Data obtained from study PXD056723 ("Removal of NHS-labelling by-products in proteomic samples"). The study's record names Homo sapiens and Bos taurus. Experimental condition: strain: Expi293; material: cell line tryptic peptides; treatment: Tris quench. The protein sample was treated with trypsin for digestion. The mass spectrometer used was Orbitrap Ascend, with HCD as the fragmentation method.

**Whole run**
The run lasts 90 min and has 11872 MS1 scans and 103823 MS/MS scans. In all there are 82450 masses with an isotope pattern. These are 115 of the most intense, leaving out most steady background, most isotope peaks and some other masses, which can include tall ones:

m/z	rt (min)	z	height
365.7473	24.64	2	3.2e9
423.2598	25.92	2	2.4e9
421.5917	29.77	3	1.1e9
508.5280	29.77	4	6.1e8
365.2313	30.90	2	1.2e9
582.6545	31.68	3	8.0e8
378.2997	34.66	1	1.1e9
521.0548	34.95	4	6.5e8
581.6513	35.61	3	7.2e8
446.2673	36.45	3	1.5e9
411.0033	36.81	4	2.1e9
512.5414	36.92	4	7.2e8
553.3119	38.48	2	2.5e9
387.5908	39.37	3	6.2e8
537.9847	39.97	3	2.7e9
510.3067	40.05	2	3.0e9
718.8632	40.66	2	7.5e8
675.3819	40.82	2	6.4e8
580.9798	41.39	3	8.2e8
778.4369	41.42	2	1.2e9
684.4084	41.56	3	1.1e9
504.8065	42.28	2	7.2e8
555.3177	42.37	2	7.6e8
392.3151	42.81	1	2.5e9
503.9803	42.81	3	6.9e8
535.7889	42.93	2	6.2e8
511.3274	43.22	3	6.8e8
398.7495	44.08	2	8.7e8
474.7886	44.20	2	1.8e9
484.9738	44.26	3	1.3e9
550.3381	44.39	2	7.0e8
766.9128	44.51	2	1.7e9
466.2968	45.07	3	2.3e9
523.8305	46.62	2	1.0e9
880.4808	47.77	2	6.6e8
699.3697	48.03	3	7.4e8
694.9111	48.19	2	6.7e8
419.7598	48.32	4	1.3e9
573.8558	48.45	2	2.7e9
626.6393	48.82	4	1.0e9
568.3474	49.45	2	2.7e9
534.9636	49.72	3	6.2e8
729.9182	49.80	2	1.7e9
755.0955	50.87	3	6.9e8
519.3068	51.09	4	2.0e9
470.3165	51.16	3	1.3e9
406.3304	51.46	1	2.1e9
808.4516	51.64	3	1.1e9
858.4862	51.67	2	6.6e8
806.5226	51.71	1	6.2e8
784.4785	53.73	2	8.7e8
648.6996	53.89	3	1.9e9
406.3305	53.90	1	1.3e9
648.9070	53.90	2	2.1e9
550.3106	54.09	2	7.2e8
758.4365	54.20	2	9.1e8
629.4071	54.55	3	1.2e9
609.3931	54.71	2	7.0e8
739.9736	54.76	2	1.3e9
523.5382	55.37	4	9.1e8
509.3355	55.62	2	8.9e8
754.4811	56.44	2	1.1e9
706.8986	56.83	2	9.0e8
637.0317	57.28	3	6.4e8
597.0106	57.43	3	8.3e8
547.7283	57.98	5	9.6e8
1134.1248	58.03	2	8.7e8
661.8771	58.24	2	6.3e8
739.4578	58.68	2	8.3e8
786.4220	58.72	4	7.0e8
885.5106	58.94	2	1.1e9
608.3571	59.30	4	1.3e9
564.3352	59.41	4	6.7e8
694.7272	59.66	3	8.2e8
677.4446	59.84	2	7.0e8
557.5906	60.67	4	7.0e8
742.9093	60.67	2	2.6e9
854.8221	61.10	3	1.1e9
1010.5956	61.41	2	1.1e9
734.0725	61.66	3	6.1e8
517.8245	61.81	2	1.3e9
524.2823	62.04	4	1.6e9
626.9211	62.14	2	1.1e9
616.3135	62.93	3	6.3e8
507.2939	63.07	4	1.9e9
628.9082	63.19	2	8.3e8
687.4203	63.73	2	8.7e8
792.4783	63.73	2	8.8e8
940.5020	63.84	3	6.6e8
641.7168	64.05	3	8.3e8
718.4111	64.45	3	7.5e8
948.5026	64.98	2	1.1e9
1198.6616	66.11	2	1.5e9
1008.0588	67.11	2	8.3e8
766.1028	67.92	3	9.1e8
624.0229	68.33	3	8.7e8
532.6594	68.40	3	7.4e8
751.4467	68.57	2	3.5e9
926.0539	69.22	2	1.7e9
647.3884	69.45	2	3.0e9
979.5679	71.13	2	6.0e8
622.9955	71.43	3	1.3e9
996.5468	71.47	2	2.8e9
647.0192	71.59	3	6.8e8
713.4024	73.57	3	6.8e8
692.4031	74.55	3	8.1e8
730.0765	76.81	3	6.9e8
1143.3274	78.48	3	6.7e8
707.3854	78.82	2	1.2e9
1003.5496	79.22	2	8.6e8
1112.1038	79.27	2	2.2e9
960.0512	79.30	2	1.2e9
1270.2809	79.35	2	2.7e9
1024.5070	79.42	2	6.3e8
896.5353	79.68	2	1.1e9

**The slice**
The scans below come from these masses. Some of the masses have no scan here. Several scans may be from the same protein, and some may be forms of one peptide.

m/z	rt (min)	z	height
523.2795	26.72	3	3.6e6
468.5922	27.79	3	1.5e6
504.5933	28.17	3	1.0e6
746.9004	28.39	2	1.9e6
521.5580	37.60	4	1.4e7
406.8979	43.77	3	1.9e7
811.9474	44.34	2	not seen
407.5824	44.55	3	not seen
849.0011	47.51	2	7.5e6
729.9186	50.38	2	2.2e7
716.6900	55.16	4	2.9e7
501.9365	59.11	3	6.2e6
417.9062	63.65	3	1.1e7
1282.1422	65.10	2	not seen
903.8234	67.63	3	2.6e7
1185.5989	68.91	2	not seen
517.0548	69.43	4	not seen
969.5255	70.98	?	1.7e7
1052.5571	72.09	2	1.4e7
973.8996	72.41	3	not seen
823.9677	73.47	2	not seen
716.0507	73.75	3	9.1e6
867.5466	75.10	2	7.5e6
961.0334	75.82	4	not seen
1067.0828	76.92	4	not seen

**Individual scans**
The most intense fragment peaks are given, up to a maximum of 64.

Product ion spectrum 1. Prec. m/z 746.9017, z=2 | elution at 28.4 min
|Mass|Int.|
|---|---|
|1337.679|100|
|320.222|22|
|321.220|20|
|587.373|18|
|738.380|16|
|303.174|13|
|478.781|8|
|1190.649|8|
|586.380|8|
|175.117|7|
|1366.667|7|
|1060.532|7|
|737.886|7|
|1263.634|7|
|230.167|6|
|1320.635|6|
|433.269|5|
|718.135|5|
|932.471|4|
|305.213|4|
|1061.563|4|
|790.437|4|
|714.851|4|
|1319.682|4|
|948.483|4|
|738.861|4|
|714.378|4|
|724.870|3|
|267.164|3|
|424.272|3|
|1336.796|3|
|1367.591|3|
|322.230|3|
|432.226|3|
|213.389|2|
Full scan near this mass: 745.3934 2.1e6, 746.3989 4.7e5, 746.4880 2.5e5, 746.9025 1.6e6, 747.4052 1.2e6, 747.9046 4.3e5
Plausible peptides: {"[TMTpro]-QQTQSALEQR": "99%"}
Protein: C2 domain-containing protein 5 (C2CD5, Q86YS7)
Marked peaks: 738.380 is precursor-NH3²⁺; 303.174 is y2; 1190.649 is b8; 175.117 is y1; 1060.532 is y9; 737.886 is precursor-H2O²⁺; 433.269 is b1; 932.471 is y8; 305.213 is intact tag; 1061.563 is b7; 790.437 is b4; 948.483 is b6; 432.226 is y3

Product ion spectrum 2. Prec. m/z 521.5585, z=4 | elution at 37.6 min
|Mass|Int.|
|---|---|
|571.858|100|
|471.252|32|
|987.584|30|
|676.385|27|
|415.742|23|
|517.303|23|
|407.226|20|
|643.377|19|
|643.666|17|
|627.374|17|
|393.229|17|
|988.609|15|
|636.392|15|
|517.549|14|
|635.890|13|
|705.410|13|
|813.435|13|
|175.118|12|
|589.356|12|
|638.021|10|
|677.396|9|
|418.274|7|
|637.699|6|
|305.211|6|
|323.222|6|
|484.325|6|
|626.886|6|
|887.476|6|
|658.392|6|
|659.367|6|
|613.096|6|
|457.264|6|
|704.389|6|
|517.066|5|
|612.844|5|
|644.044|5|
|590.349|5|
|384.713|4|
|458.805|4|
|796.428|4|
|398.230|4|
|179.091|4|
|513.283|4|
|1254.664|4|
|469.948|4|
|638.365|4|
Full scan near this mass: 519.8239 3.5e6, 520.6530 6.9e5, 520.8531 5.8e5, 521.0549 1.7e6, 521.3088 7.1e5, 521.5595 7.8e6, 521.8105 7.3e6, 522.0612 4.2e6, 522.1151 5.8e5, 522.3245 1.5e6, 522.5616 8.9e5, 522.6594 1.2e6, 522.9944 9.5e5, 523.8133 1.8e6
Plausible peptides: {"[TMTpro]-LGNSHQPEK[TMTpro]PLVR": "99%"}
Protein: Double-strand break repair protein MRE11 (MRE11, P49959)
Marked peaks: 571.858 is y7²⁺; 471.252 is b6²⁺; 676.385 is b4; 517.303 is precursor-NH3⁴⁺; 407.226 is b5²⁺; 627.374 is y8-NH3²⁺; 636.392 is y8²⁺ 13C; 517.549 is precursor-NH3⁴⁺ 13C; 635.890 is y8²⁺; 813.435 is b5; 175.118 is y1; 589.356 is b3; 305.211 is intact tag; 484.325 is y4; 626.886 is y8-H2O²⁺; 658.392 is b4-H2O; 659.367 is b4-NH3; 517.066 is precursor-H2O⁴⁺; 458.805 is y5²⁺; 796.428 is b5-NH3; 398.230 is b5-H2O²⁺; 469.948 is y9³⁺

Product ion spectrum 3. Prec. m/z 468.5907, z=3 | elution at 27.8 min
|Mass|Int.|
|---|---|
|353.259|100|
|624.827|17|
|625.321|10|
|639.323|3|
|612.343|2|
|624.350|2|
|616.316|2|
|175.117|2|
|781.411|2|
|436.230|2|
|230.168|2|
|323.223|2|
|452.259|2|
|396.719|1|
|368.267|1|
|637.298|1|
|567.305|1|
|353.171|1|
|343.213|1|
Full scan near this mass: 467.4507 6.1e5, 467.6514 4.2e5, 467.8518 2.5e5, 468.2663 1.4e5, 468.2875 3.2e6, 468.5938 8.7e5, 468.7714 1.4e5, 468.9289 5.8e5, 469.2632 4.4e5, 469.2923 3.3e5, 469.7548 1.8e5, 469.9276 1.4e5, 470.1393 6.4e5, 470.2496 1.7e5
Plausible peptides: {"[TMTpro]-MAERPTAAPR": "90%"}
Protein: Anillin (ANLN, Q9NQW6)
Marked peaks: 612.343 is y6; 175.117 is y1; 396.719 is b4²⁺; 343.213 is y3

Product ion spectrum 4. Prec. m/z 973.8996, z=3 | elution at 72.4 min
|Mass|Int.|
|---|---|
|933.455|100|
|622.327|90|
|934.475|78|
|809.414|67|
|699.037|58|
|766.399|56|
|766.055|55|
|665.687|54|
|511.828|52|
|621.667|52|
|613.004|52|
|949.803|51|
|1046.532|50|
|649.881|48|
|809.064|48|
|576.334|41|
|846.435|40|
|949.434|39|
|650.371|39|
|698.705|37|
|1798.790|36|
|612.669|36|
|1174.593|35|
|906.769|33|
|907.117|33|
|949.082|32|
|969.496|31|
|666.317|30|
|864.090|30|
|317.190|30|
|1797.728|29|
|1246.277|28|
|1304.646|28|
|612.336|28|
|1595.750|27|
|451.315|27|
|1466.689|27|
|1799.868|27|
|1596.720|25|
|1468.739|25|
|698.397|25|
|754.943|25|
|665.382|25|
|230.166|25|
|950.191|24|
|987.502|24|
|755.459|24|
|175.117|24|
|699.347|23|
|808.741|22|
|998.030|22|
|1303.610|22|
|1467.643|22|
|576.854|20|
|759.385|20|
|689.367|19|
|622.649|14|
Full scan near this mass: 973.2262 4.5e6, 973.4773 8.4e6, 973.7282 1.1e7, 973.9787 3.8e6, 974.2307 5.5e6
Plausible peptides: not identified

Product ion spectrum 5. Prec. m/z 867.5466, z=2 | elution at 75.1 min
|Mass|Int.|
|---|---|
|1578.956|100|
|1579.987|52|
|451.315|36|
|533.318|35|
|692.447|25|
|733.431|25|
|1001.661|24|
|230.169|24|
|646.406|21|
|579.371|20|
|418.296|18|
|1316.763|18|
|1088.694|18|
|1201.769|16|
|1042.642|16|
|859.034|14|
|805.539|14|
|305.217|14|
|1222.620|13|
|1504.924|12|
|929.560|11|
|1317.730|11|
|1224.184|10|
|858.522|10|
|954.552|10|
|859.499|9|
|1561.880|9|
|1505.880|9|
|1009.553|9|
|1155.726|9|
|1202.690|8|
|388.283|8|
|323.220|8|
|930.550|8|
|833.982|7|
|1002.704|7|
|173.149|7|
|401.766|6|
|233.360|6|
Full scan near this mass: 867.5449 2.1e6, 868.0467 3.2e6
Plausible peptides: {"[TMTpro]-IDISPVLLQK[TMTpro]": "99%"}
Protein: Double-strand break repair protein MRE11 (MRE11, P49959)
Marked peaks: 451.315 is y1; 533.318 is b2; 692.447 is y3; 733.431 is b4; 1001.661 is y6; 646.406 is b3; 579.371 is y2; 418.296 is b1; 1088.694 is y7; 1201.769 is y8; 1042.642 is b7; 859.034 is precursor-NH3²⁺; 805.539 is y4; 929.560 is b6; 1155.726 is b8

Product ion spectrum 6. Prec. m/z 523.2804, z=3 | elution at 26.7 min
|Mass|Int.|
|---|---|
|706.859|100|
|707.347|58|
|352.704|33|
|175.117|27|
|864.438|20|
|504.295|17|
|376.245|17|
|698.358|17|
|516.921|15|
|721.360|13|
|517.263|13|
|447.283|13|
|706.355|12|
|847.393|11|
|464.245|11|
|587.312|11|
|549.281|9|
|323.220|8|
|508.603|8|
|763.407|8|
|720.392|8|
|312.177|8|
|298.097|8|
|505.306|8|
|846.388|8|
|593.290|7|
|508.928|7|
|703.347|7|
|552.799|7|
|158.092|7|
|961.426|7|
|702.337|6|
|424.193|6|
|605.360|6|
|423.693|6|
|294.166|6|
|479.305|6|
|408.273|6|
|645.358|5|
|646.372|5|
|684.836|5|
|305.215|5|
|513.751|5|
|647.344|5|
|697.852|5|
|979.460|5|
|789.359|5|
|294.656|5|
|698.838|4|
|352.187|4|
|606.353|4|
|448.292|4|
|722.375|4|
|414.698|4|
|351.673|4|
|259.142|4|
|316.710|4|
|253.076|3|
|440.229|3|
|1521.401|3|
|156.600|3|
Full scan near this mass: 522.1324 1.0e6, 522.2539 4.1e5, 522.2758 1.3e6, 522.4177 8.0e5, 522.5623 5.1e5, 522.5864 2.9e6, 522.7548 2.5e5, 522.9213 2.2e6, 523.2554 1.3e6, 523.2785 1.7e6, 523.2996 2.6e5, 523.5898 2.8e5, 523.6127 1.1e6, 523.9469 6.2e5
Plausible peptides: {"[TMTpro]-GRADTGLETSTR": "99%"}
Protein: Double-strand break repair protein MRE11 (MRE11, P49959)
Marked peaks: 352.704 is b4²⁺; 175.117 is y1; 864.438 is y8; 464.245 is y4; 763.407 is y7; 593.290 is y5; 552.799 is b8²⁺; 158.092 is y1-NH3; 305.215 is intact tag; 979.460 is y9; 259.142 is y2-NH3

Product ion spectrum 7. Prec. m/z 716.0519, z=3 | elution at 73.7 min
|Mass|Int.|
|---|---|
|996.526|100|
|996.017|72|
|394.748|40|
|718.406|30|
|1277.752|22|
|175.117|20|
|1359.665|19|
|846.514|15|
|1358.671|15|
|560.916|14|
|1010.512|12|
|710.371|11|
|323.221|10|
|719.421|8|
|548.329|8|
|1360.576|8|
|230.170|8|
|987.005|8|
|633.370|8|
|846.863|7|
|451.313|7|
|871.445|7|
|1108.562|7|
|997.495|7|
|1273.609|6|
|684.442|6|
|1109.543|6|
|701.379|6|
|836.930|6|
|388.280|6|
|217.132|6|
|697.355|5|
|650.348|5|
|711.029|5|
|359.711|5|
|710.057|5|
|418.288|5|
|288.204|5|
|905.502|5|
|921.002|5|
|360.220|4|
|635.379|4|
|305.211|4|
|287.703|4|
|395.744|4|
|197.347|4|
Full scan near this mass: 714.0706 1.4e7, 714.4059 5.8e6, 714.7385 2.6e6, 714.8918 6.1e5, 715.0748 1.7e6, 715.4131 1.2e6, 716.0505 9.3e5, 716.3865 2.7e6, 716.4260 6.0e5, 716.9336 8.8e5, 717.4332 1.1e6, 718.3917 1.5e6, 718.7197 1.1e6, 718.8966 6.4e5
Plausible peptides: {"[TMTpro]-LRVDYSGGFEPFSVLR": "99%"}
Protein: Double-strand break repair protein MRE11 (MRE11, P49959)
Marked peaks: 394.748 is b4²⁺; 718.406 is y6; 175.117 is y1; 1359.665 is y12 13C; 1358.671 is y12; 710.371 is precursor-NH3³⁺; 871.445 is b13-H2O²⁺; 1108.562 is y10; 701.379 is y6-NH3; 836.930 is b12²⁺; 650.348 is b9²⁺; 359.711 is y6²⁺; 710.057 is precursor-H2O³⁺; 418.288 is b1; 288.204 is y2; 305.211 is intact tag; 287.703 is b2²⁺

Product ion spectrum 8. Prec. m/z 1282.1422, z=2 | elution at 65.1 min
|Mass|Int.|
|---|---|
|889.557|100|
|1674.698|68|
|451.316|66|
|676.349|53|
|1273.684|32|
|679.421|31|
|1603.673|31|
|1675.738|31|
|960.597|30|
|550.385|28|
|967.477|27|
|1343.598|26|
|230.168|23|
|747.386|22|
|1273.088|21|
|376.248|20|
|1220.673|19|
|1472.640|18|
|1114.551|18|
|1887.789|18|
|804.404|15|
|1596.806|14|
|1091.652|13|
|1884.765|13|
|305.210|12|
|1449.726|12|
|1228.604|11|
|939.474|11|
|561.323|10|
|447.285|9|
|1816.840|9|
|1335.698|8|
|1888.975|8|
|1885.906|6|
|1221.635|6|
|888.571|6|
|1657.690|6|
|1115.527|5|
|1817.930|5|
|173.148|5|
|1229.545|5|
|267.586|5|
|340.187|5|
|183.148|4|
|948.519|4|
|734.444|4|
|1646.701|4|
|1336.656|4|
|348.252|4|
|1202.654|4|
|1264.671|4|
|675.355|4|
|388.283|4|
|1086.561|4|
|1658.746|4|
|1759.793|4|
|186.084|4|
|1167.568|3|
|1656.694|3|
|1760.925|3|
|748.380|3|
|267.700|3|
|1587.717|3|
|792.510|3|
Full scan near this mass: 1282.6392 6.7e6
Plausible peptides: {"[TMTpro]-AANDAGYFNDEMAPIEVK[TMTpro]": "99%"}
Protein: 3-ketoacyl-CoA thiolase, mitochondrial (ACAA2, P42765)
Marked peaks: 889.557 is y5; 1674.698 is b13; 451.316 is y1; 676.349 is b4; 679.421 is y3; 1603.673 is b12; 960.597 is y6; 550.385 is y2; 967.477 is b7; 1343.598 is b10; 747.386 is b5; 376.248 is b1; 1220.673 is y8; 1472.640 is b11; 1114.551 is b8; 804.404 is b6; 1596.806 is y11; 1091.652 is y7; 305.210 is intact tag; 1449.726 is y10; 939.474 is a7; 561.323 is b3; 447.285 is b2; 1335.698 is y9; 1657.690 is b13-NH3; 348.252 is a1; 1202.654 is y8-H2O; 186.084 is int. AN; 1656.694 is b13-H2O; 792.510 is y4

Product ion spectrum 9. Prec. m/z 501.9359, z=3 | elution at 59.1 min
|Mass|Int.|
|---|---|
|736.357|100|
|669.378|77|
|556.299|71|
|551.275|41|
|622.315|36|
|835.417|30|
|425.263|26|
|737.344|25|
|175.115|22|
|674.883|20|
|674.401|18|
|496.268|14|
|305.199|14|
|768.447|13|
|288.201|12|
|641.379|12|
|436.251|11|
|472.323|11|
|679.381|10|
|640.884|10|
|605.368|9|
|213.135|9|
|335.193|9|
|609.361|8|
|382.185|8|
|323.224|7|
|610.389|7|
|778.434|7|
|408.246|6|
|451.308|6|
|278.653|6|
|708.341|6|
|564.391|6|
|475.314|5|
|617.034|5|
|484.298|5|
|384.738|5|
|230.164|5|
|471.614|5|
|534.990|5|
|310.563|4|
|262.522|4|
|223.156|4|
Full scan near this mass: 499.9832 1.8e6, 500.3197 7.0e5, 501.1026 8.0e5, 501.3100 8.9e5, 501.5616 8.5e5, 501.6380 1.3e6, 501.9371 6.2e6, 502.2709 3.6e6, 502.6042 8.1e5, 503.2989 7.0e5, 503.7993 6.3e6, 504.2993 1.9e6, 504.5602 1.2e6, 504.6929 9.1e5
Plausible peptides: {"[TMTpro]-MDANVLMHLR": "99%"}
Protein: tRNA (guanine(27)-N(2))-dimethyltransferase (TRMT1L, Q7Z2T5)
Marked peaks: 736.357 is b4; 669.378 is y5; 556.299 is y4; 551.275 is b2; 622.315 is b3; 835.417 is b5; 425.263 is y3; 175.115 is y1; 496.268 is precursor-NH3³⁺; 768.447 is y6; 288.201 is y2; 436.251 is b1; 213.135 is y3²⁺; 335.193 is y5²⁺; 382.185 is int. LMH; 278.653 is y4²⁺

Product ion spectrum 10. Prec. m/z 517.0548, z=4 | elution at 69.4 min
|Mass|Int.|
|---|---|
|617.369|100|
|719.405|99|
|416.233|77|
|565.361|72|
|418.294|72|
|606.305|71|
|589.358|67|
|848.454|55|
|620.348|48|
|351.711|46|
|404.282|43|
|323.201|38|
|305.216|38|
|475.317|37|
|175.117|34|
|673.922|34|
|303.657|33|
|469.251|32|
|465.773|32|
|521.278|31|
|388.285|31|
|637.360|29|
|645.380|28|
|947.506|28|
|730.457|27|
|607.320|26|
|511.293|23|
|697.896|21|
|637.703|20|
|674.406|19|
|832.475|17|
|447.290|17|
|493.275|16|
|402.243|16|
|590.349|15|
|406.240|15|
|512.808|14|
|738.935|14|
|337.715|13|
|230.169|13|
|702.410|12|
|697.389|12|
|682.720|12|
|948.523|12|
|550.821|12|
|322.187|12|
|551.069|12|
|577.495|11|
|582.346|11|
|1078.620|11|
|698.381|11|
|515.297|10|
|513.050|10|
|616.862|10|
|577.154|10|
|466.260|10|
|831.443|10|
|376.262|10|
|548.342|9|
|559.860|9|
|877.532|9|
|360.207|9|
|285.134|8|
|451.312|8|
Plausible peptides: {"[TMTpro]-VANPK[TMTpro]DIIHFFR": "99%"}
Protein: Double-strand break repair protein MRE11 (MRE11, P49959)
Marked peaks: 617.369 is b6²⁺; 719.405 is y5; 606.305 is y4; 589.358 is b3; 404.282 is b1; 475.317 is b2; 175.117 is y1; 673.922 is b7²⁺; 303.657 is y4²⁺; 469.251 is y3; 947.506 is y7; 730.457 is b8²⁺; 832.475 is y6; 512.808 is precursor-NH3⁴⁺; 738.935 is y9²⁺; 322.187 is y2; 559.860 is b5²⁺; 360.207 is y5²⁺

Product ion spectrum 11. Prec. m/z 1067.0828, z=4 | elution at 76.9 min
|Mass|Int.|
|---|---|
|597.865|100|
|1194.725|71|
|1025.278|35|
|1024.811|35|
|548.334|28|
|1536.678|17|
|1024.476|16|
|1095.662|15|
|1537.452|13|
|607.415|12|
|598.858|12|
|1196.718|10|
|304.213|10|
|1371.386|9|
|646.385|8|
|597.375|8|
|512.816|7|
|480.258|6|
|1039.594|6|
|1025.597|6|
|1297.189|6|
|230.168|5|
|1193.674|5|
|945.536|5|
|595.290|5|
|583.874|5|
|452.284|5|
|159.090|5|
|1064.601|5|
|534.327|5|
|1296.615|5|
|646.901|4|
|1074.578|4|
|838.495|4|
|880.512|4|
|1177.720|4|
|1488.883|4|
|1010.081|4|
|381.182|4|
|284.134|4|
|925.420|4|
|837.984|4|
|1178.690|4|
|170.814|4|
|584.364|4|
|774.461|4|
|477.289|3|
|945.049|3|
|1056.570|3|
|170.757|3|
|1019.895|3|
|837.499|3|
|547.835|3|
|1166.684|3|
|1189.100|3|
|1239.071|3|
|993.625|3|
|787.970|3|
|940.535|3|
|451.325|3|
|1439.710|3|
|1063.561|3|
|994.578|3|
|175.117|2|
Plausible peptides: {"[TMTpro]-K[TMTpro]SEAAVPPWVDTNDEETIQQQILALSADK[TMTpro]R": "90%"}
Protein: Synapse-associated protein 1 (SYAP1, Q96A49)
Marked peaks: 597.865 is b6²⁺; 1194.725 is b6; 548.334 is b5²⁺; 1095.662 is b5; 607.415 is y2; 304.213 is y2²⁺; 646.385 is b7²⁺; 512.816 is b4²⁺; 480.258 is int. VPPW; 945.536 is b12²⁺; 159.090 is immonium W; 880.512 is y5; 1177.720 is y8; 837.984 is y12²⁺; 477.289 is b3²⁺; 945.049 is y14²⁺; 837.499 is b10²⁺; 1189.100 is b16²⁺; 787.970 is b9²⁺; 175.117 is y1

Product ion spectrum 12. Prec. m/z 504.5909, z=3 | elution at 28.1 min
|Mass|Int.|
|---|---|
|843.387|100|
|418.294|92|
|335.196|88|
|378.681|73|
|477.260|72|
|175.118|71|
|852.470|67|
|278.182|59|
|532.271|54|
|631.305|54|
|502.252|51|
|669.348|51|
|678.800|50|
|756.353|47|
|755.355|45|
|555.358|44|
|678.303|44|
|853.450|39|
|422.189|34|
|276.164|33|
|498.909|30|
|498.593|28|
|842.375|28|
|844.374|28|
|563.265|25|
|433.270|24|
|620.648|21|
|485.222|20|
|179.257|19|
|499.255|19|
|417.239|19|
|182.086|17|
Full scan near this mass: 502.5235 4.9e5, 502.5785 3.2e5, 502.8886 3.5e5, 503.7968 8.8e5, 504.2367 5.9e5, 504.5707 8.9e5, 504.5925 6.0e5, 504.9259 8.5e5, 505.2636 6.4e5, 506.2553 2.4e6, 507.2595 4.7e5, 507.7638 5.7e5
Plausible peptides: {"[TMTpro]-IHNPDEPETR": "99%"}
Protein: C2 domain-containing protein 5 (C2CD5, Q86YS7)
Marked peaks: 843.387 is y7; 418.294 is b1; 175.118 is y1; 278.182 is b2²⁺; 631.305 is y5; 502.252 is y4; 669.348 is b9²⁺; 555.358 is b2; 422.189 is y7²⁺; 276.164 is y2; 498.593 is precursor-H2O³⁺

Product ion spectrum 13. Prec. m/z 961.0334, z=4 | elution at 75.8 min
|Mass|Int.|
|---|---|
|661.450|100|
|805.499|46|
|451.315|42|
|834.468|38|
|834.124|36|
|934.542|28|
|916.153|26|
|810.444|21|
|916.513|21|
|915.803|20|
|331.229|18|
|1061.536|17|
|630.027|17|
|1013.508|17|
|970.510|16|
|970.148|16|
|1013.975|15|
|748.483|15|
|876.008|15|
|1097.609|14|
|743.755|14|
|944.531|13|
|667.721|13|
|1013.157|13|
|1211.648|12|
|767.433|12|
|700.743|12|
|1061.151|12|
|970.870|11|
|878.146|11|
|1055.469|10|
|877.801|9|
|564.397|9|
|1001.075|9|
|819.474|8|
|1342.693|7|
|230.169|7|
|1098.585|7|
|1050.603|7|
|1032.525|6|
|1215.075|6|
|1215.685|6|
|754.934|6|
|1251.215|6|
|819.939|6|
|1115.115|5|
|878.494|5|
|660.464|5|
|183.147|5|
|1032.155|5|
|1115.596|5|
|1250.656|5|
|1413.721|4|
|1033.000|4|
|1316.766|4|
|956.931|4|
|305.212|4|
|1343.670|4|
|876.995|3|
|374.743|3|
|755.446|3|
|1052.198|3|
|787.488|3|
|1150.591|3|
Plausible peptides: none found

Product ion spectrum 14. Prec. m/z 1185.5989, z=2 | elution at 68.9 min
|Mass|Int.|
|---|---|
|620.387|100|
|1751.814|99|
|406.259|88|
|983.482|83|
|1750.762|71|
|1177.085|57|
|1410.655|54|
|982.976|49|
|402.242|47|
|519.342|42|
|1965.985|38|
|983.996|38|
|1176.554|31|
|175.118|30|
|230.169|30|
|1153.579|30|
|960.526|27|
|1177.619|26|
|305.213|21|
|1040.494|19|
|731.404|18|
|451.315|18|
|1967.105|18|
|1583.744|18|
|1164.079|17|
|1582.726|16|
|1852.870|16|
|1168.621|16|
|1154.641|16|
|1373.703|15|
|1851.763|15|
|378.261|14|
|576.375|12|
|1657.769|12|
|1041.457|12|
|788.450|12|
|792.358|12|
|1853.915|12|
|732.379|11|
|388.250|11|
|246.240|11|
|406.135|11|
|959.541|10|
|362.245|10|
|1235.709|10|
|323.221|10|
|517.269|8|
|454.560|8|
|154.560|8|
Plausible peptides: {"[TMTpro]-TLTPAGDLQETFSGMDQVR": "90%"}
Protein: Presequence protease, mitochondrial (PITRM1, Q5JRX3)
Marked peaks: 620.387 is b3; 406.259 is b1; 983.482 is y18²⁺ 13C; 1177.085 is precursor-NH3²⁺; 1410.655 is y12; 982.976 is y18²⁺; 402.242 is y3; 519.342 is b2; 175.118 is y1; 960.526 is b7; 305.213 is intact tag; 1040.494 is y9; 1582.726 is y14; 378.261 is a1; 792.358 is y7; 1853.915 is b15; 517.269 is y4

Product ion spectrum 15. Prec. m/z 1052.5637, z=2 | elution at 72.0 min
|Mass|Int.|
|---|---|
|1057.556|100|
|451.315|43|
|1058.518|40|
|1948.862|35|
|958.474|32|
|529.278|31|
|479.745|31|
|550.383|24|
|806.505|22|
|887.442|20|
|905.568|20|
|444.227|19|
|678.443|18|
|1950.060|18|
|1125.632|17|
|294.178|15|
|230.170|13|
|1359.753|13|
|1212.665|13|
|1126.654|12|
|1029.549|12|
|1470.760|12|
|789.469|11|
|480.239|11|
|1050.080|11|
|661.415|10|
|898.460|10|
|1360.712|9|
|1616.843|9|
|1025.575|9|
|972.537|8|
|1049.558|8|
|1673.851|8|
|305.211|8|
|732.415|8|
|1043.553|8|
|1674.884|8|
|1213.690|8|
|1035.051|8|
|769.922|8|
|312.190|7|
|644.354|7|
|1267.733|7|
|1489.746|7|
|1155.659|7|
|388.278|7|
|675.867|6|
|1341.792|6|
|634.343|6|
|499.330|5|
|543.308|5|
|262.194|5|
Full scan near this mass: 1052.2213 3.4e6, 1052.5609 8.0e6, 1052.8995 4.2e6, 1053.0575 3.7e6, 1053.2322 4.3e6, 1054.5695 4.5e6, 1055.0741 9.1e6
Plausible peptides: unassigned
Part of the spectrum fits: [TMTpro]-THTQDAVPLTLGQEFSGYVQQVK[TMTpro]/3 at m/z 1052.22, with 678.443 is y3; 806.505 is y4; 905.568 is y5; 1057.556 is b7; 1359.753 is y9

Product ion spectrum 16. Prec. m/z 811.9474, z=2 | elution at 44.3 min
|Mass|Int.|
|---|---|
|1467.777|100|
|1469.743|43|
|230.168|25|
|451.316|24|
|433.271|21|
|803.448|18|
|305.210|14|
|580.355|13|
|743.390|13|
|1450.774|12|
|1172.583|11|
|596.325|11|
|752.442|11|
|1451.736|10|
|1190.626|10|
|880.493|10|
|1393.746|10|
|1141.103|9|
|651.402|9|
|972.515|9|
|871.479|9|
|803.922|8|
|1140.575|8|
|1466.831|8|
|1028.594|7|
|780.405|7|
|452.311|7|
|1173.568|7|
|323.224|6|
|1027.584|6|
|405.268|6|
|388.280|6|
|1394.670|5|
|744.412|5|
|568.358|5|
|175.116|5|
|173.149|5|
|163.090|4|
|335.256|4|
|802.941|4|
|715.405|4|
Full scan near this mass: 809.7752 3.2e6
Plausible peptides: {"[TMTpro]-QYFQTAEK[TMTpro]": "99%"}
Protein: Double-strand break repair protein MRE11 (MRE11, P49959)
Marked peaks: 451.316 is y1; 433.271 is b1; 803.448 is precursor-NH3²⁺; 305.210 is intact tag; 580.355 is y2; 743.390 is b3; 1172.583 is b7; 596.325 is b2; 752.442 is y4; 1190.626 is y7; 880.493 is y5; 651.402 is y3; 972.515 is b5; 871.479 is b4; 1028.594 is y6 13C; 1027.584 is y6; 405.268 is a1; 802.941 is precursor-H2O²⁺; 715.405 is a3

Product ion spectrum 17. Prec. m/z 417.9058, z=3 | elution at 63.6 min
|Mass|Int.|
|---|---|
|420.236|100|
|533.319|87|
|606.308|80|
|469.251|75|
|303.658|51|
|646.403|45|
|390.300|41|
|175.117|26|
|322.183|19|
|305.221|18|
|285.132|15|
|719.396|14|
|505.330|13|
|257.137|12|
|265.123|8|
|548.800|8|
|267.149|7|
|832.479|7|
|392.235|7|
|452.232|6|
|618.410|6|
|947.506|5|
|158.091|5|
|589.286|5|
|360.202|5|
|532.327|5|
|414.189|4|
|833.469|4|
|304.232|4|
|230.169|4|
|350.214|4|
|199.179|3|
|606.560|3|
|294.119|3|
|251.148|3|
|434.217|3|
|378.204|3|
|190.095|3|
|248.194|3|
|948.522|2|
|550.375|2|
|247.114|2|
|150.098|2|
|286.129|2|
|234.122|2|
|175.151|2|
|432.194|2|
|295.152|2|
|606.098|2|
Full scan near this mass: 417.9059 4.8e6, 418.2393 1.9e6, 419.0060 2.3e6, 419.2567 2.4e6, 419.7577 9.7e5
Against scan 10, this peptide measures about 813.49 Da lighter. Recurring here: scan 10's y1, y2, y3, y4, y4²⁺, y5, y5²⁺ and y6.
Plausible peptides: {"[TMTpro]-DIIHFFR": "99%"}
Protein: Double-strand break repair protein MRE11 (MRE11, P49959)
Marked peaks: 420.236 is b1; 533.319 is b2; 606.308 is y4; 469.251 is y3; 303.658 is y4²⁺; 646.403 is b3; 175.117 is y1; 322.183 is y2; 285.132 is int. HF; 719.396 is y5; 505.330 is a2; 257.137 is int. HF-CO; 832.479 is y6; 392.235 is b4²⁺; 618.410 is a3; 158.091 is y1-NH3; 589.286 is y4-NH3; 360.202 is y5²⁺; 251.148 is int. IH

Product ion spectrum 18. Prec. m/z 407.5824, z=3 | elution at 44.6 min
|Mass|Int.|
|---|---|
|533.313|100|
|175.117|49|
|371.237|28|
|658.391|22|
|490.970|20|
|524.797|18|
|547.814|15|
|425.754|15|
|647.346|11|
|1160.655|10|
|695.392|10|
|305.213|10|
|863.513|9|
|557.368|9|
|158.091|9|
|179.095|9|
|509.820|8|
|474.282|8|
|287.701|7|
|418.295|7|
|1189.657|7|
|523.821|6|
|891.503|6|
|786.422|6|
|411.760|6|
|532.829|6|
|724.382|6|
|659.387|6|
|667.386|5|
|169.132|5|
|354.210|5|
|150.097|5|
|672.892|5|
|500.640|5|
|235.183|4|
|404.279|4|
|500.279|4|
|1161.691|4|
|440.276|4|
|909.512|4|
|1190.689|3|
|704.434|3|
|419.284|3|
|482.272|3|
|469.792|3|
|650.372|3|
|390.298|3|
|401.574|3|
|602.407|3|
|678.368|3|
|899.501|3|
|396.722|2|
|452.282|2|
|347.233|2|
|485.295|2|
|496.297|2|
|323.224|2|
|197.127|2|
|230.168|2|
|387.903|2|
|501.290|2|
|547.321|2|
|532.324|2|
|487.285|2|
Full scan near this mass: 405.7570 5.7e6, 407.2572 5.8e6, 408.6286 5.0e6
Plausible peptides: {"[TMTpro]-LRFEPVR": "99%"}
Protein: Delta(24)-sterol reductase (DHCR24, Q15392)
Marked peaks: 175.117 is y1; 371.237 is y3; 425.754 is b4²⁺; 647.346 is y5; 305.213 is intact tag; 557.368 is b2-NH3; 158.091 is y1-NH3; 474.282 is b5²⁺; 287.701 is b2²⁺; 418.295 is b1; 523.821 is b6²⁺; 786.422 is y6-NH3; 354.210 is y3-NH3; 500.279 is y4; 704.434 is b3-NH3; 482.272 is y4-H2O; 390.298 is a1

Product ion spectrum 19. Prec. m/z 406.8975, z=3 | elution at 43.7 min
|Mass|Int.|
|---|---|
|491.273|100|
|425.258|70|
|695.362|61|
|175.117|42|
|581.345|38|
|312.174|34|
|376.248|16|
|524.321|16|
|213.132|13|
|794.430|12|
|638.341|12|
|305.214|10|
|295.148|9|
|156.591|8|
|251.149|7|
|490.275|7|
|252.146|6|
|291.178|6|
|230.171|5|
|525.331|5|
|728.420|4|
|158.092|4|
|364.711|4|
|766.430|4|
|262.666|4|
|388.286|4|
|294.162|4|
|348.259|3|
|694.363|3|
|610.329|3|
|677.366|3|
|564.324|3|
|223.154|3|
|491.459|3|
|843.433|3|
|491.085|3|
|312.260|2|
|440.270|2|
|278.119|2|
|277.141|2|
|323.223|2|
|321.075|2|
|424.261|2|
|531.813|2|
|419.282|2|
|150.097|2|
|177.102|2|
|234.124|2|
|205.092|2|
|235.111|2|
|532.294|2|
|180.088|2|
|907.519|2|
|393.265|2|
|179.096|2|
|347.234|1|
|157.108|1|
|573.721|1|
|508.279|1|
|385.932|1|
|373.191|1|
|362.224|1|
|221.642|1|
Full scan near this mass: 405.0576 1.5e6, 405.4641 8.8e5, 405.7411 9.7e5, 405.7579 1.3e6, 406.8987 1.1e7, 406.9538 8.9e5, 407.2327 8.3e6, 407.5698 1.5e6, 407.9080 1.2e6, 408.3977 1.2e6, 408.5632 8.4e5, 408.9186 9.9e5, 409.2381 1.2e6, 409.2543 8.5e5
Plausible peptides: {"[TMTpro]-GEFGVIHR": "55%", "[TMTpro]-GEFGIVHR": "20%", "anything else": "25%"}
The order of two neighbouring residues is in doubt.
Marked peaks, taking the likeliest candidate: 491.273 is b2; 425.258 is y3; 695.362 is b4; 175.117 is y1; 581.345 is y5; 312.174 is y2; 524.321 is y4; 213.132 is y3²⁺; 794.430 is b5; 638.341 is b3; 305.214 is intact tag; 295.148 is y2-NH3; 156.591 is y2²⁺; 251.149 is int. IH; 291.178 is y5²⁺; 728.420 is y6; 158.092 is y1-NH3; 364.711 is y6²⁺; 766.430 is a5; 262.666 is y4²⁺; 294.162 is y2-H2O; 564.324 is y5-NH3; 223.154 is int. IH-CO; 907.519 is b6; 157.108 is y1-H2O

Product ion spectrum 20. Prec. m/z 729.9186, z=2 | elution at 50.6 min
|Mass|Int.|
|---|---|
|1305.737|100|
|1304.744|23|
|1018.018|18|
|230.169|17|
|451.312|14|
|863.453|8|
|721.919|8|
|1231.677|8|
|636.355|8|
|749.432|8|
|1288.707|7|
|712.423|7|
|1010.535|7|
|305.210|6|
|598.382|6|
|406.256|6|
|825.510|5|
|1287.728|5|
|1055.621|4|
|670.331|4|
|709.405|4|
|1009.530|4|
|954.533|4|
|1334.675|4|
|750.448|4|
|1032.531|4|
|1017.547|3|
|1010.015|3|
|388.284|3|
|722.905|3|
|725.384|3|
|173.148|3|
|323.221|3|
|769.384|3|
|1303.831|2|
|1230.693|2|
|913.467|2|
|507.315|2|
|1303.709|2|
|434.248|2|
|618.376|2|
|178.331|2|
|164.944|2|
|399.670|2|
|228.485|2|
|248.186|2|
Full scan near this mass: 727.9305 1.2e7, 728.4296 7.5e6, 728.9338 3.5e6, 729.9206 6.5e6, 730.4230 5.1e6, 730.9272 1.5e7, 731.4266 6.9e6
Plausible peptides: {"[TMTpro]-TTTTMAPK[TMTpro]": "50%", "anything else": "50%"}
Protein: RNA exonuclease 1 homolog (REXO1, A0A3Q1ME34, Bos taurus), if the peptide is right
Marked peaks: 451.312 is y1; 406.256 is b1; 709.405 is b4; 750.448 is y4; 507.315 is b2

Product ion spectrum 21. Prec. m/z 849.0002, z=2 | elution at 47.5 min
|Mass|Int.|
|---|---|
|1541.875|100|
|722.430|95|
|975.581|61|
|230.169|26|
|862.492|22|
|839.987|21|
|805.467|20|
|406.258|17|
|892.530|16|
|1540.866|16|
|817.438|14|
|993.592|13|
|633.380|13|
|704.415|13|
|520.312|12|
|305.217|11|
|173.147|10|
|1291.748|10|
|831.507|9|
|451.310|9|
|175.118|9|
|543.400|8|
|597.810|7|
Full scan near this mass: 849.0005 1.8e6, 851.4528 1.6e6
Plausible peptides: {"[TMTpro]-TNLATGIPSSK[TMTpro]": "99%"}
Protein: Transmembrane protein 230 (TMEM230, Q96A57)
Marked peaks: 722.430 is y4; 975.581 is b7; 862.492 is b6; 839.987 is precursor-H2O²⁺; 805.467 is b5; 406.258 is b1; 892.530 is y6; 993.592 is y7; 633.380 is b3; 704.415 is b4; 520.312 is b2; 1291.748 is y10; 451.310 is y1

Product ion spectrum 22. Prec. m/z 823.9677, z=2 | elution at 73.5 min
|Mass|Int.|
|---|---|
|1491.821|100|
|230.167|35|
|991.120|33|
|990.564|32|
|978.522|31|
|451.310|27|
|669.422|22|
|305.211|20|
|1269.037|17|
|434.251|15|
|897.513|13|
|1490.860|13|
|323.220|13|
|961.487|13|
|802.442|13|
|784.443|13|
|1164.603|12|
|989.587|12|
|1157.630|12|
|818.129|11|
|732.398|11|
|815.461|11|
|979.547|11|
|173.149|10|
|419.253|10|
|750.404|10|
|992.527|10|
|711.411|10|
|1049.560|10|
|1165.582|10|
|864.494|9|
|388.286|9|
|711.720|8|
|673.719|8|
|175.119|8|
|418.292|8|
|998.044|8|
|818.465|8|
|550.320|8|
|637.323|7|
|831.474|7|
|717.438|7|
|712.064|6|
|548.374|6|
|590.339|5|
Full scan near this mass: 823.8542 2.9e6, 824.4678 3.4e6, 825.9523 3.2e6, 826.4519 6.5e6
Plausible peptides: {"[TMTpro]-NMSIIDAFK[TMTpro]": "99%"}
Protein: Double-strand break repair protein MRE11 (MRE11, P49959)
Marked peaks: 978.522 is b6; 451.310 is y1; 669.422 is y3; 305.211 is intact tag; 897.513 is y5; 961.487 is b6-NH3; 784.443 is y4; 732.398 is b4-H2O; 815.461 is precursor-NH3²⁺; 419.253 is b1; 750.404 is b4; 1049.560 is b7; 637.323 is b3

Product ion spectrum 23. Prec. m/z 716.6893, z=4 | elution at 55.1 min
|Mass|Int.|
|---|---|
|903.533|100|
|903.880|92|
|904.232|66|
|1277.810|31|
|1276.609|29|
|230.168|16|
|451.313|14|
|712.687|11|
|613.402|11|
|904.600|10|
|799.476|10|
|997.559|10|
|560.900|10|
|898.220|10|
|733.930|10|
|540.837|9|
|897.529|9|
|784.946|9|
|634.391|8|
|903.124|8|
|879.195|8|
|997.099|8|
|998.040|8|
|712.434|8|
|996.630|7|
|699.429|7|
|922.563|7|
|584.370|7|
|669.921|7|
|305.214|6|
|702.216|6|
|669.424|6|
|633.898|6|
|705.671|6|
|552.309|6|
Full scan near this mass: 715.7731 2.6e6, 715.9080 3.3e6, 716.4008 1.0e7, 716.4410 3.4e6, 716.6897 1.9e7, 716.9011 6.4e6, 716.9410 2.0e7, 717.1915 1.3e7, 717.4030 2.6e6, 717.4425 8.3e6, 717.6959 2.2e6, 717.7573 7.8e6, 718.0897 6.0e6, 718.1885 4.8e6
Plausible peptides: {"[TMTpro]-K[TMTpro]ITESVAETAQTIK[TMTpro]K[TMTpro]": "90%"}
Protein: Synapse-associated protein 1 (SYAP1, Q96A49)
Marked peaks: 451.313 is y1; 712.687 is precursor-NH3⁴⁺ 13C; 613.402 is y5²⁺; 799.476 is y9²⁺; 733.930 is b8²⁺; 540.837 is b4²⁺; 712.434 is precursor-NH3⁴⁺; 584.370 is b5²⁺; 669.921 is b7²⁺ 13C; 305.214 is intact tag; 669.424 is b7²⁺; 633.898 is b6²⁺

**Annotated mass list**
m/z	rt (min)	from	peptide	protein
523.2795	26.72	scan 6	[TMTpro]-GRADTGLETSTR	MRE11
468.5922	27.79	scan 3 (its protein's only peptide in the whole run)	[TMTpro]-MAERPTAAPR	ANLN (rests on one peptide)
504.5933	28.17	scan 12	[TMTpro]-IHNPDEPETR	C2CD5
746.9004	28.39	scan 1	[TMTpro]-QQTQSALEQR	C2CD5
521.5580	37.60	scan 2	[TMTpro]-LGNSHQPEK[TMTpro]PLVR	MRE11
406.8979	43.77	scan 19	[TMTpro]-GEFGVIHR (uncertain)	-
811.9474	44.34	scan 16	[TMTpro]-QYFQTAEK[TMTpro]	MRE11
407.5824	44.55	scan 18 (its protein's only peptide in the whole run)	[TMTpro]-LRFEPVR	DHCR24 (rests on one peptide)
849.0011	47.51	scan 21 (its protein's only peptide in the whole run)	[TMTpro]-TNLATGIPSSK[TMTpro]	TMEM230 (rests on one peptide)
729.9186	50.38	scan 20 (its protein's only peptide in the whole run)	[TMTpro]-TTTTMAPK[TMTpro] (uncertain)	REXO1, if the peptide is right (rests on one peptide)
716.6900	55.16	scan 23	[TMTpro]-K[TMTpro]ITESVAETAQTIK[TMTpro]K[TMTpro]	SYAP1
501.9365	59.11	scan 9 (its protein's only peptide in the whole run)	[TMTpro]-MDANVLMHLR	TRMT1L (rests on one peptide)
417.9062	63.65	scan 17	[TMTpro]-DIIHFFR	MRE11
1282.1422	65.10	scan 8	[TMTpro]-AANDAGYFNDEMAPIEVK[TMTpro]	ACAA2
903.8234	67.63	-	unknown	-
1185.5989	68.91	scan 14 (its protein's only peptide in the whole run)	[TMTpro]-TLTPAGDLQETFSGMDQVR	PITRM1 (rests on one peptide)
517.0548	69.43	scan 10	[TMTpro]-VANPK[TMTpro]DIIHFFR	MRE11
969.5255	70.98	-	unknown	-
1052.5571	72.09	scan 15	unknown	-
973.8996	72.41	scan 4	unknown	-
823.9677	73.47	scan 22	[TMTpro]-NMSIIDAFK[TMTpro]	MRE11
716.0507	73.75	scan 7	[TMTpro]-LRVDYSGGFEPFSVLR	MRE11
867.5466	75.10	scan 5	[TMTpro]-IDISPVLLQK[TMTpro]	MRE11
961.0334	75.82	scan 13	unknown	-
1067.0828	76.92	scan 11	[TMTpro]-K[TMTpro]SEAAVPPWVDTNDEETIQQQILALSADK[TMTpro]R	SYAP1

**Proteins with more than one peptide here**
- Scans 1 and 12: 2 peptides of C2 domain-containing protein 5 (C2CD5, Q86YS7). These scans cover residues 337-346 and 379-388 of its 1000 residues.
- Scans 2, 5, 6, 7, 10, 16, 17 and 22: 8 peptides of Double-strand break repair protein MRE11 (MRE11, P49959). These scans cover residues 162-171, 352-380, 389-400, 435-442, 593-604 and 617-625 of its 708 residues.
- Scans 11 and 23: 2 peptides of Synapse-associated protein 1 (SYAP1, Q96A49). These scans cover residues 71-85 and 119-148 of its 352 residues.